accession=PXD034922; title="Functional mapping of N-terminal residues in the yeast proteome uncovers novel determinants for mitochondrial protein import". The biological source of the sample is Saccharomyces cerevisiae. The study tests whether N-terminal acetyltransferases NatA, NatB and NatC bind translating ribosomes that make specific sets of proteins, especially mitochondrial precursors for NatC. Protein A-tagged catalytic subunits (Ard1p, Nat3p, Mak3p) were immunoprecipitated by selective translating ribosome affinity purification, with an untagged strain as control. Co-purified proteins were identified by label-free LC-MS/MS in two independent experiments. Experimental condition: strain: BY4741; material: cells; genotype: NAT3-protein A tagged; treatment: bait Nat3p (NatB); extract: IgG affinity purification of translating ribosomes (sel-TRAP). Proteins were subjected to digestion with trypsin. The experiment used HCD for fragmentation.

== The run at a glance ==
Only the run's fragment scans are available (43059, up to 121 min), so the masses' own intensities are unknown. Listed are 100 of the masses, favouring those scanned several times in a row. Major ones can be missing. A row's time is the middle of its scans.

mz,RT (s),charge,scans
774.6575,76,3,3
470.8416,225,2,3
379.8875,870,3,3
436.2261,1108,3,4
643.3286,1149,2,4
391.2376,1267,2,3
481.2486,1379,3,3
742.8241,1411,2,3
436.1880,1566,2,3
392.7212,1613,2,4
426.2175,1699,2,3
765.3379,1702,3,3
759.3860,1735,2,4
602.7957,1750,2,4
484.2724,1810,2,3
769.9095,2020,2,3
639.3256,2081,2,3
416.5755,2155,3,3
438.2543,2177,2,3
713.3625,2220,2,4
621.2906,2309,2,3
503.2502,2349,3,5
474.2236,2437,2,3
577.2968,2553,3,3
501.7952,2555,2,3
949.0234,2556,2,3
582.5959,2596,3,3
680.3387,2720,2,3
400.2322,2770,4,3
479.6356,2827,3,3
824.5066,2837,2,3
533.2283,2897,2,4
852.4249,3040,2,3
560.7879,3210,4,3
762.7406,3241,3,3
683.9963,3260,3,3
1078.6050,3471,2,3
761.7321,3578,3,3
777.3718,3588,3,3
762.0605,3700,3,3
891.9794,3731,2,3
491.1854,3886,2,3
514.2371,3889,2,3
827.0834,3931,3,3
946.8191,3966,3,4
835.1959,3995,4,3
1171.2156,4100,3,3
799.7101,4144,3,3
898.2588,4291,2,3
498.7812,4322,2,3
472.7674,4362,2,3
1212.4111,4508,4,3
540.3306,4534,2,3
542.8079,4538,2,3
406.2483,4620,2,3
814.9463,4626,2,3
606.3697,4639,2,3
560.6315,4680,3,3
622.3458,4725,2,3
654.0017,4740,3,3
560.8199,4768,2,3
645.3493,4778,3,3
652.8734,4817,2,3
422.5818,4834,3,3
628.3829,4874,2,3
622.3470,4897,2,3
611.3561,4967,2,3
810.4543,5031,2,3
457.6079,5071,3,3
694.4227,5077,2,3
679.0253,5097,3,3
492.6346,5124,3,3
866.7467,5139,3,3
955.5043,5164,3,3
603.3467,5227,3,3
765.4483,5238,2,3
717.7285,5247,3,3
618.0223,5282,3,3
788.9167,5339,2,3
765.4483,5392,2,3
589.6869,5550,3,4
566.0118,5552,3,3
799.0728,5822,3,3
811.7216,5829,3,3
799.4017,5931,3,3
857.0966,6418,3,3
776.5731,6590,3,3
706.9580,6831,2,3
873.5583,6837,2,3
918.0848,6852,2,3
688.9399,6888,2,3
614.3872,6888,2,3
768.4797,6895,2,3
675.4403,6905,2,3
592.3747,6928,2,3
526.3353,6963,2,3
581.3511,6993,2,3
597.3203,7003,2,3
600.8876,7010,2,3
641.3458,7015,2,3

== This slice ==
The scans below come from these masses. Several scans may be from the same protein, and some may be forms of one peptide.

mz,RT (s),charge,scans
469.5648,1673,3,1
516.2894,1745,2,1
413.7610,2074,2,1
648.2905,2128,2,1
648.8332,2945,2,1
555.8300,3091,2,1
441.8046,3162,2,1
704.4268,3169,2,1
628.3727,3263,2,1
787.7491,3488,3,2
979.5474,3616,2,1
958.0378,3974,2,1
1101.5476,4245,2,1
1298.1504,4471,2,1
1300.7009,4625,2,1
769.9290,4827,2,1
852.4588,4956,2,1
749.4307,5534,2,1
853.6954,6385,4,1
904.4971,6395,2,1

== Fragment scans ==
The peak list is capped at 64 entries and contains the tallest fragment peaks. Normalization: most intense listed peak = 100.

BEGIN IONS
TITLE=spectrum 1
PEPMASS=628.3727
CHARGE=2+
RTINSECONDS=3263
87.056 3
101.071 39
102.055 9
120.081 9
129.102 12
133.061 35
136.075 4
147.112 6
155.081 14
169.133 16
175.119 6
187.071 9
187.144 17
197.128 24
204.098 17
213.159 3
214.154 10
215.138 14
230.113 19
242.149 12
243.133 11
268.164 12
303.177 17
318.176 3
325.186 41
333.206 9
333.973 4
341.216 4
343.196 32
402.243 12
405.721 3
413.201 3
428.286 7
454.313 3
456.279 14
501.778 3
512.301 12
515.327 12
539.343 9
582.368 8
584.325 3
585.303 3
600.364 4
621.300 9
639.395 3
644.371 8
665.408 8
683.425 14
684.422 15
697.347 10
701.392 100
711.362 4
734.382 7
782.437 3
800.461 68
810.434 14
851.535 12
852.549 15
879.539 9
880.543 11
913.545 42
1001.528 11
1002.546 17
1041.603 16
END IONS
Likeliest peptide: LTQLVGELVGAR
Certainty: confident
Ion assignments:
m/z 175.119: y1
m/z 303.177: y3
m/z 402.243: y4
m/z 515.327: y5
m/z 644.371: y6
m/z 701.392: y7
m/z 800.461: y8
m/z 913.545: y9
m/z 1041.603: y10
m/z 215.138: b2
m/z 343.196: b3
m/z 456.279: b4
m/z 512.301: y10-H2O(2+)
m/z 197.128: b2-H2O
m/z 325.186: b3-H2O
m/z 187.144: a2
m/z 428.286: a4
m/z 187.071: internal-GE
m/z 213.159: internal-LV
m/z 214.154: internal-QL-CO
m/z 230.113: internal-TQ
m/z 242.149: internal-QL
m/z 243.133: internal-EL
m/z 341.216: internal-QLV
m/z 101.071: imm. Q
m/z 102.055: imm. E

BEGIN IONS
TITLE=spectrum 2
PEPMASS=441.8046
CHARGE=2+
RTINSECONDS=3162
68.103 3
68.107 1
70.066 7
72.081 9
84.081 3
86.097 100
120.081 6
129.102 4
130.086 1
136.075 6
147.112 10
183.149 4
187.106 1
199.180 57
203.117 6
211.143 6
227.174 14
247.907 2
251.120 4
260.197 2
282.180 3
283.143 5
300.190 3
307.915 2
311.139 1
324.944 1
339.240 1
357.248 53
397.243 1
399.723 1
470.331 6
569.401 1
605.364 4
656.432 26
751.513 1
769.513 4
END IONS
Likeliest peptide: LLSVIPLK
Certainty: confident
Ion assignments:
m/z 147.112: y1
m/z 260.197: y2
m/z 357.248: y3
m/z 470.331: y4
m/z 569.401: y5
m/z 656.432: y6
m/z 769.513: y7
m/z 227.174: b2
m/z 129.102: y1-H2O
m/z 130.086: y1-NH3
m/z 339.240: y3-H2O
m/z 199.180: a2
m/z 183.149: internal-IP-CO
m/z 187.106: internal-SV
m/z 211.143: internal-IP
m/z 282.180: internal-LSV-H2O
m/z 300.190: internal-LSV
m/z 397.243: internal-SVIP
m/z 70.066: imm. P
m/z 72.081: imm. V
m/z 84.081: imm. K-NH3
m/z 86.097: imm. L/I

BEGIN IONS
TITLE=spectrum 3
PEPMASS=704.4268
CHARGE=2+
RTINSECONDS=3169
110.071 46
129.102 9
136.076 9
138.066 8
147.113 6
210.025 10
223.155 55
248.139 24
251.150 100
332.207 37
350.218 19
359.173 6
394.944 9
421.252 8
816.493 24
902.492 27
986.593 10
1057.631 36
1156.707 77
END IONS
Likeliest peptide: unassigned

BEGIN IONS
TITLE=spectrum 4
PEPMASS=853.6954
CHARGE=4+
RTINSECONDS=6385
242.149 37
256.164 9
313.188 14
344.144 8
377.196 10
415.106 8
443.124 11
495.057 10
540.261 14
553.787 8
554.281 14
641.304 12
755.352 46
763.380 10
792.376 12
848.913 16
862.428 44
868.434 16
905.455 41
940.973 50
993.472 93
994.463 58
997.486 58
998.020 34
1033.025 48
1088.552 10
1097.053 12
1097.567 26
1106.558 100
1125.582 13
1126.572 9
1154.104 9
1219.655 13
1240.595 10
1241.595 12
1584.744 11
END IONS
Likeliest peptide: FSADKVDVMIIQAIALLDDLDKELNTYAMR
Certainty: confident
Ion assignments:
m/z 377.196: y3
m/z 540.261: y4
m/z 641.304: y5
m/z 755.352: y6
m/z 868.434: y7
m/z 997.486: y8
m/z 1125.582: y9
m/z 1240.595: y10
m/z 792.376: y13(2+)
m/z 848.913: y14(2+)
m/z 905.455: y15(2+)
m/z 940.973: y16(2+)
m/z 1033.025: y18(2+)
m/z 1097.053: y19(2+)
m/z 862.428: b8
m/z 993.472: b9
m/z 1106.558: b10
m/z 553.787: b10(2+)
m/z 1219.655: b11
m/z 554.281: y9-H2O(2+)
m/z 1088.552: b10-H2O
m/z 242.149: internal-IQ
m/z 256.164: internal-AIA
m/z 313.188: internal-IQA
m/z 344.144: internal-LDD
m/z 1241.595: y10 isotope

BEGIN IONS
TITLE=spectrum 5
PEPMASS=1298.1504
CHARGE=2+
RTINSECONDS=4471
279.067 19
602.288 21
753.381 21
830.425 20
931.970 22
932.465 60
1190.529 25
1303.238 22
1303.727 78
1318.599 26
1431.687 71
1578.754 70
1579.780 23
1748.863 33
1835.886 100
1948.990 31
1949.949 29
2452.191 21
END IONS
Likeliest peptide: FANNSLLSGIFLQEEENNESIVK
Certainty: fairly confident
Ion assignments:
m/z 932.465: y8
m/z 1190.529: y10
m/z 1318.599: y11
m/z 1431.687: y12
m/z 1578.754: y13
m/z 1748.863: y15
m/z 1835.886: y16
m/z 1948.990: y17

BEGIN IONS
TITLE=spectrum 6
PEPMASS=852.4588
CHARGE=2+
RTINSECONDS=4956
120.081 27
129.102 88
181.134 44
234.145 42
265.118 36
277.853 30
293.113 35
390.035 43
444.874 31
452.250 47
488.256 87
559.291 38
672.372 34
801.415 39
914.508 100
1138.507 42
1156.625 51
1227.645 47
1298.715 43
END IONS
Likeliest peptide: EYLAAEILELAGNAAR
Certainty: fairly confident
Ion assignments:
m/z 488.256: y5
m/z 559.291: y6
m/z 672.372: y7
m/z 801.415: y8
m/z 914.508: y9
m/z 1156.625: y11
m/z 1227.645: y12
m/z 1298.715: y13
m/z 293.113: b2
m/z 265.118: a2

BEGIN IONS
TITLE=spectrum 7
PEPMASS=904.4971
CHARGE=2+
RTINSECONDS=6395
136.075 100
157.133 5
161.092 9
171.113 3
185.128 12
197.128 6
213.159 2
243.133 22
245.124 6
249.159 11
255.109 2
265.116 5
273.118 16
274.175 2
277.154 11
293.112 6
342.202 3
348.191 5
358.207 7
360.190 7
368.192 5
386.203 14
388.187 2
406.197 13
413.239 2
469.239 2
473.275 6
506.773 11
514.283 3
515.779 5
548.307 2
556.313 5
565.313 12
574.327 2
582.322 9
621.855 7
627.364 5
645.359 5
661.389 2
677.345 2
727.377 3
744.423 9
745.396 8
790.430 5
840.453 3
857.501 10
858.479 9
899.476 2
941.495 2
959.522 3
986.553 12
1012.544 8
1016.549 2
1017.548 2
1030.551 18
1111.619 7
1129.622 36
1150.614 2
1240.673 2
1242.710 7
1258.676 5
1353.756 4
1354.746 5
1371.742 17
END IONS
Likeliest peptide: IGSGAPVYLTAVLEYLAA
Certainty: confident
Ion assignments:
m/z 161.092: y2
m/z 274.175: y3
m/z 171.113: b2
m/z 386.203: b5
m/z 582.322: b7
m/z 745.396: b8
m/z 858.479: b9
m/z 959.522: b10
m/z 1030.551: b11
m/z 1129.622: b12
m/z 1242.710: b13
m/z 1371.742: b14
m/z 368.192: b5-H2O
m/z 727.377: b8-H2O
m/z 840.453: b9-H2O
m/z 941.495: b10-H2O
m/z 1012.544: b11-H2O
m/z 1111.619: b12-H2O
m/z 1353.756: b14-H2O
m/z 358.207: a5
m/z 157.133: internal-LA-CO
m/z 185.128: internal-LA
m/z 197.128: internal-PV
m/z 213.159: internal-VL
m/z 243.133: internal-LE
m/z 249.159: internal-YL-CO
m/z 265.116: internal-EY-CO
m/z 273.118: internal-GSGA
m/z 277.154: internal-YL
m/z 293.112: internal-EY
m/z 342.202: internal-VLE
m/z 348.191: internal-YLA
m/z 360.190: internal-PVY
m/z 388.187: internal-LEY-H2O
m/z 406.197: internal-LEY
m/z 413.239: internal-AVLE
m/z 473.275: internal-PVYL
m/z 645.359: internal-PVYLTA
m/z 136.075: imm. Y

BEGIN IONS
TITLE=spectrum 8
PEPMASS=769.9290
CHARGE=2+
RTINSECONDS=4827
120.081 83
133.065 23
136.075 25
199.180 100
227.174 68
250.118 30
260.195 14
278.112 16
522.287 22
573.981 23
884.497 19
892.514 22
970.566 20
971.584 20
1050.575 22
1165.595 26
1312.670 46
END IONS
Likeliest peptide: ILFDGTGLTVFDLK
Certainty: fairly confident
Ion assignments:
m/z 260.195: y2
m/z 522.287: y4
m/z 892.514: y8
m/z 1050.575: y10
m/z 1165.595: y11
m/z 1312.670: y12
m/z 227.174: b2
m/z 199.180: a2
m/z 120.081: imm. F

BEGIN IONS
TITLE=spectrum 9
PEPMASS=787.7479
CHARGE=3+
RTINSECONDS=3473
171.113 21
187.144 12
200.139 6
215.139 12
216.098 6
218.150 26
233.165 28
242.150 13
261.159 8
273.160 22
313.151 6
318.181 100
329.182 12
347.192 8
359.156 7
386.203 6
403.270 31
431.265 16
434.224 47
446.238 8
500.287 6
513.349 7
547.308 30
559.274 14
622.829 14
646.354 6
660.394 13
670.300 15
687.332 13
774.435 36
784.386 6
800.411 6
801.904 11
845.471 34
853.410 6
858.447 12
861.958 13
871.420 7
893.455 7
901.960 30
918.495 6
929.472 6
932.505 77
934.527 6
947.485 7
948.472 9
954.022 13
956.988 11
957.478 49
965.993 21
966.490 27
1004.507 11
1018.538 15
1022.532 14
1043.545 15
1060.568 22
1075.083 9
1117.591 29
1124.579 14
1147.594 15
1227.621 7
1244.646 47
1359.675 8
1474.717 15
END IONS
Likeliest peptide: unknown

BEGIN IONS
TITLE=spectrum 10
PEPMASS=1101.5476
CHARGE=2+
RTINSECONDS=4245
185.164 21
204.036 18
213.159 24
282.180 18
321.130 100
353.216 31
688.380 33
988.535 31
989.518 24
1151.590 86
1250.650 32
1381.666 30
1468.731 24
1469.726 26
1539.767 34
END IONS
Likeliest peptide: IVSAYEASMVYSNVGELIEK
Certainty: fairly confident
Ion assignments:
m/z 688.380: y6
m/z 988.535: y9
m/z 1151.590: y10
m/z 1250.650: y11
m/z 1468.731: y13
m/z 1539.767: y14
m/z 213.159: b2
m/z 282.180: b3-H2O
m/z 353.216: b4-H2O
m/z 185.164: a2
m/z 1469.726: y13 isotope

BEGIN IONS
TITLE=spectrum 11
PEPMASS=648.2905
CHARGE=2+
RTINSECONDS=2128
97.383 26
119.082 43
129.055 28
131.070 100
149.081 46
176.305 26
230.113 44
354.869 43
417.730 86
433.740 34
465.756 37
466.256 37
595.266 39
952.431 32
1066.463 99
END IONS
Likeliest peptide: TQNDELTMGMR
Certainty: fairly confident
Ion assignments:
m/z 595.266: y5
m/z 952.431: y8
m/z 1066.463: y9
m/z 230.113: b2

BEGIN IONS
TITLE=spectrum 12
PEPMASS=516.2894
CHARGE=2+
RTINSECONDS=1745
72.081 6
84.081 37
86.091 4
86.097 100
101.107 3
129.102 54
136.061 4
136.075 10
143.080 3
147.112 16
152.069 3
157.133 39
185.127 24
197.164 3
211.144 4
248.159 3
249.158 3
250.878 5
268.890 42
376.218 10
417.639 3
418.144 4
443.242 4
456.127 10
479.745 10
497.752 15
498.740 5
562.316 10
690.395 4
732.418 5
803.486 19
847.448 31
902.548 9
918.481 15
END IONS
Likeliest peptide: LADGLSVTQK
Certainty: confident
Ion assignments:
m/z 147.112: y1
m/z 376.218: y3
m/z 562.316: y5
m/z 732.418: y7
m/z 847.448: y8
m/z 918.481: y9
m/z 185.127: b2
m/z 129.102: y1-H2O
m/z 157.133: a2
m/z 72.081: imm. V
m/z 84.081: imm. K-NH3
m/z 86.097: imm. L/I
m/z 101.107: imm. K

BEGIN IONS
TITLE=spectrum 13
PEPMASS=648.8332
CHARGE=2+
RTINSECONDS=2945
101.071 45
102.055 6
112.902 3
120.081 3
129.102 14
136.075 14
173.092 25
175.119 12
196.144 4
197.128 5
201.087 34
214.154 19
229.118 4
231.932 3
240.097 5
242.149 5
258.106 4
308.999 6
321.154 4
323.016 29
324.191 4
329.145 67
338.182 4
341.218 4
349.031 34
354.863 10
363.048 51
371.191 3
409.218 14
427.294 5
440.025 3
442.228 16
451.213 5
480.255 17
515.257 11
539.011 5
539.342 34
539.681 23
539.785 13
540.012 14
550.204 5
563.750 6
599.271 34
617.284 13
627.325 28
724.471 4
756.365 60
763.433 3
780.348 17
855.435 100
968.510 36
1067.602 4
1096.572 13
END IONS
Likeliest peptide: AEQIVEFAAYR
Certainty: confident
Ion assignments:
m/z 175.119: y1
m/z 338.182: y2
m/z 409.218: y3
m/z 480.255: y4
m/z 627.325: y5
m/z 756.365: y6
m/z 855.435: y7
m/z 968.510: y8
m/z 1096.572: y9
m/z 201.087: b2
m/z 329.145: b3
m/z 442.228: b4
m/z 321.154: y2-NH3
m/z 539.785: y9-H2O(2+)
m/z 173.092: a2
m/z 214.154: internal-QI-CO
m/z 229.118: internal-VE
m/z 240.097: internal-EQ-H2O
m/z 242.149: internal-QI
m/z 258.106: internal-EQ
m/z 341.218: internal-QIV
m/z 371.191: internal-EQI
m/z 101.071: imm. Q
m/z 102.055: imm. E
m/z 120.081: imm. F
m/z 136.075: imm. Y

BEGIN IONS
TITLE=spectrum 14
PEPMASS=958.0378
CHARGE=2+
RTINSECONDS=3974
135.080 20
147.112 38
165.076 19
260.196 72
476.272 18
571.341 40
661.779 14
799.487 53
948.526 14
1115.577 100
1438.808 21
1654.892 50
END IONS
Likeliest peptide: VRFELNLQDPIITDLK selected as M+1
Certainty: fairly confident
Ion assignments:
m/z 147.112: y1
m/z 260.196: y2
m/z 476.272: y4
m/z 799.487: y7
m/z 1115.577: b9
m/z 1438.808: b12
m/z 1654.892: b14
m/z 571.341: y5-H2O
m/z 948.526: precursor-H2O(2+)

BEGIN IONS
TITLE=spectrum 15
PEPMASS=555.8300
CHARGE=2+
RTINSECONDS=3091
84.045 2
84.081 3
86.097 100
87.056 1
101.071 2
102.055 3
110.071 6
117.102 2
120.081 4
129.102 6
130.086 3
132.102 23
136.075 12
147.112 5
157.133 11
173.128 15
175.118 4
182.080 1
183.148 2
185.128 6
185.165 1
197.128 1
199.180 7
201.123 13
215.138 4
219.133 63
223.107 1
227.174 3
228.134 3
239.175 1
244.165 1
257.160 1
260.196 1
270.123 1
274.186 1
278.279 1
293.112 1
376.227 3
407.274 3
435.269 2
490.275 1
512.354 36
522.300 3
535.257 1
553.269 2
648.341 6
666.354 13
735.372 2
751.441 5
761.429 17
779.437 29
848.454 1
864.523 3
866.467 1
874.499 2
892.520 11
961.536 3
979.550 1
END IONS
Likeliest peptide: LIAHSGSLISL
Certainty: confident
Ion assignments:
m/z 132.102: y1
m/z 219.133: y2
m/z 227.174: b2
m/z 435.269: b4
m/z 522.300: b5
m/z 666.354: b7
m/z 779.437: b8
m/z 892.520: b9
m/z 979.550: b10
m/z 490.275: b10(2+)
m/z 201.123: y2-H2O
m/z 866.467: y9-H2O
m/z 648.341: b7-H2O
m/z 761.429: b8-H2O
m/z 961.536: b10-H2O
m/z 199.180: a2
m/z 407.274: a4
m/z 751.441: a8
m/z 864.523: a9
m/z 157.133: internal-IA-CO
m/z 185.128: internal-IA
m/z 86.097: imm. L/I
m/z 110.071: imm. H

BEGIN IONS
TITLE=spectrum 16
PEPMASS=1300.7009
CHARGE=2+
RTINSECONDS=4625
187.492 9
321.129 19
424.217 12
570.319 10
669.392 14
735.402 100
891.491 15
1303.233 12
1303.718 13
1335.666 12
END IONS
Likeliest peptide: TGNIALVINQQLTDLDGVPTINYK
Certainty: fairly confident
Ion assignments:
m/z 424.217: y3
m/z 735.402: y6
m/z 891.491: y8
m/z 1335.666: y12
m/z 570.319: b6
m/z 669.392: b7

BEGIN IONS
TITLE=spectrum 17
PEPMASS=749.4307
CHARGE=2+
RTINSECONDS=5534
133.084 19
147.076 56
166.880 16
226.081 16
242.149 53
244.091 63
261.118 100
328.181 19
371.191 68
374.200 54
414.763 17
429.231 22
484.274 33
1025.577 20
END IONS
Likeliest peptide: LQELISLIDVINQ
Certainty: confident
Ion assignments:
m/z 147.076: y1
m/z 261.118: y2
m/z 374.200: y3
m/z 242.149: b2
m/z 371.191: b3
m/z 484.274: b4
m/z 1025.577: b9
m/z 244.091: y2-NH3
m/z 429.231: internal-SLID

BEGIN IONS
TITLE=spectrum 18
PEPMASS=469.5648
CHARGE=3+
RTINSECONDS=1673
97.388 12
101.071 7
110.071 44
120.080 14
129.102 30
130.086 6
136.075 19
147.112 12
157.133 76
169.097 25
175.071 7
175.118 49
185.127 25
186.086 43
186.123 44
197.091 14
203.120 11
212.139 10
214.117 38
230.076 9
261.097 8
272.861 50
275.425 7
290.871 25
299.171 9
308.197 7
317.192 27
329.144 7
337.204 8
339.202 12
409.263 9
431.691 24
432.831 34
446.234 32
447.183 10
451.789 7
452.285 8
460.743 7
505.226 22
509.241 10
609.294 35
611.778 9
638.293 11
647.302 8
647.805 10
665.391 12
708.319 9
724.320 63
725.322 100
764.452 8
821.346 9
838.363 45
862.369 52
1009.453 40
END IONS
Likeliest peptide: LANVFHSEGNYR
Certainty: confident
Ion assignments:
m/z 175.118: y1
m/z 509.241: y4
m/z 638.293: y5
m/z 725.322: y6
m/z 862.369: y7
m/z 431.691: y7(2+)
m/z 1009.453: y8
m/z 505.226: y8(2+)
m/z 611.778: y10(2+)
m/z 647.302: y11(2+)
m/z 185.127: b2
m/z 299.171: b3
m/z 157.133: a2
m/z 186.086: internal-AN
m/z 186.123: internal-NV-CO
m/z 214.117: internal-NV
m/z 110.071: imm. H
m/z 120.080: imm. F
m/z 136.075: imm. Y
m/z 647.805: y11(2+) isotope

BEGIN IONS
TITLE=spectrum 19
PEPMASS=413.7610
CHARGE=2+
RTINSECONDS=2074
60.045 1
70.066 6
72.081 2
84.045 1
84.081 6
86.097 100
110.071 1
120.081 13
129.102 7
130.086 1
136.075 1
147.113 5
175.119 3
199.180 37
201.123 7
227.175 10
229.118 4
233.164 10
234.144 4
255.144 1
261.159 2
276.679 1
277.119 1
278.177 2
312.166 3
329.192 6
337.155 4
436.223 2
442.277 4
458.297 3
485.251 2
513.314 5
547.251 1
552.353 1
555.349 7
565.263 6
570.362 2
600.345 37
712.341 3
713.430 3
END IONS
Likeliest peptide: LLSALGPR
Certainty: confident
Ion assignments:
m/z 175.119: y1
m/z 329.192: y3
m/z 442.277: y4
m/z 513.314: y5
m/z 600.345: y6
m/z 713.430: y7
m/z 227.175: b2
m/z 555.349: b6
m/z 255.144: y2-NH3
m/z 312.166: y3-NH3
m/z 199.180: a2
m/z 201.123: internal-LS
m/z 60.045: imm. S
m/z 70.066: imm. P
m/z 86.097: imm. L/I

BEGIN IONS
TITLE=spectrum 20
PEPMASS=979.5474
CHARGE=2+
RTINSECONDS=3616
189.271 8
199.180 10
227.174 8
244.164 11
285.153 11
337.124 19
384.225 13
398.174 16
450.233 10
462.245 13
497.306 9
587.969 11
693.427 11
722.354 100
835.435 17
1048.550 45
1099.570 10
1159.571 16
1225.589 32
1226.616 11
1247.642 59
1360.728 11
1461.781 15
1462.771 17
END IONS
Likeliest peptide: LLGNVTIAQGGVLPNIHQN
Certainty: fairly confident
Ion assignments:
m/z 398.174: y3
m/z 722.354: y6
m/z 835.435: y7
m/z 1048.550: y10
m/z 1247.642: y12
m/z 1360.728: y13
m/z 1461.781: y14
m/z 227.174: b2
m/z 497.306: b5
m/z 1159.571: y11-NH3
m/z 693.427: b7-H2O
m/z 199.180: a2
m/z 285.153: internal-LGN
m/z 384.225: internal-LGNV
m/z 462.245: internal-PNIH

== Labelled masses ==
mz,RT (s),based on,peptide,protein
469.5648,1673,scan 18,LANVFHSEGNYR,NAN1
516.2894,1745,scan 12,LADGLSVTQK,DIS3
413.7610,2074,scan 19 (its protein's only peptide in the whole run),LLSALGPR,SRP21 (rests on one peptide)
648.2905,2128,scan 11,TQNDELTMGMR,DIS3
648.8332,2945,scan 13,AEQIVEFAAYR,NOP58
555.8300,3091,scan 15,LIAHSGSLISL,NOP58
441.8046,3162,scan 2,LLSVIPLK,RRP4
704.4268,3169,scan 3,not assigned,-
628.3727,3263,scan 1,LTQLVGELVGAR,NOP58
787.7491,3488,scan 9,not assigned,-
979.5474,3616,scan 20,LLGNVTIAQGGVLPNIHQN,HTA1 (or a close relative)
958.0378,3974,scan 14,VRFELNLQDPIITDLK selected as M+1,NAN1
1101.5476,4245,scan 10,IVSAYEASMVYSNVGELIEK,RRP4
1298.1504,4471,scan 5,FANNSLLSGIFLQEEENNESIVK,NAN1
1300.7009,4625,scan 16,TGNIALVINQQLTDLDGVPTINYK,NAN1
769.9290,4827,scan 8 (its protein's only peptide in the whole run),ILFDGTGLTVFDLK,MPE1 (rests on one peptide)
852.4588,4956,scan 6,EYLAAEILELAGNAAR,HTA1 (or a close relative)
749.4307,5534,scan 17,LQELISLIDVINQ,RNH203
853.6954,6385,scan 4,FSADKVDVMIIQAIALLDDLDKELNTYAMR,NOP58
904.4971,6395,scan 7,IGSGAPVYLTAVLEYLAA,HTA1 (or a close relative)

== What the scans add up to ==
- Scans 1, 4, 13 and 15: 4 peptides of Nucleolar protein 58 (NOP58, Q12499). These scans cover residues 154-183, 259-269 and 287-309 of its 511 residues.
- Scans 2 and 10: 2 peptides of Exosome complex component RRP4 (RRP4, P38792). These scans cover residues 94-101 and 319-338 of its 359 residues.
- Scans 5, 14, 16 and 18: 4 peptides of NET1-associated nuclear protein 1 (NAN1, Q02931). These scans cover residues 68-90, 141-152, 484-499 and 717-740 of its 896 residues.
- Scans 6, 7 and 20: 3 peptides of Histone H2A.1 (HTA1, P04911). These scans cover residues 45-73 and 98-116 of its 132 residues. Each could also come from a close relative.
- Scans 11 and 12: 2 peptides of Exosome complex exonuclease DIS3 (DIS3, Q08162). These scans cover residues 13-22 and 665-675 of its 1001 residues.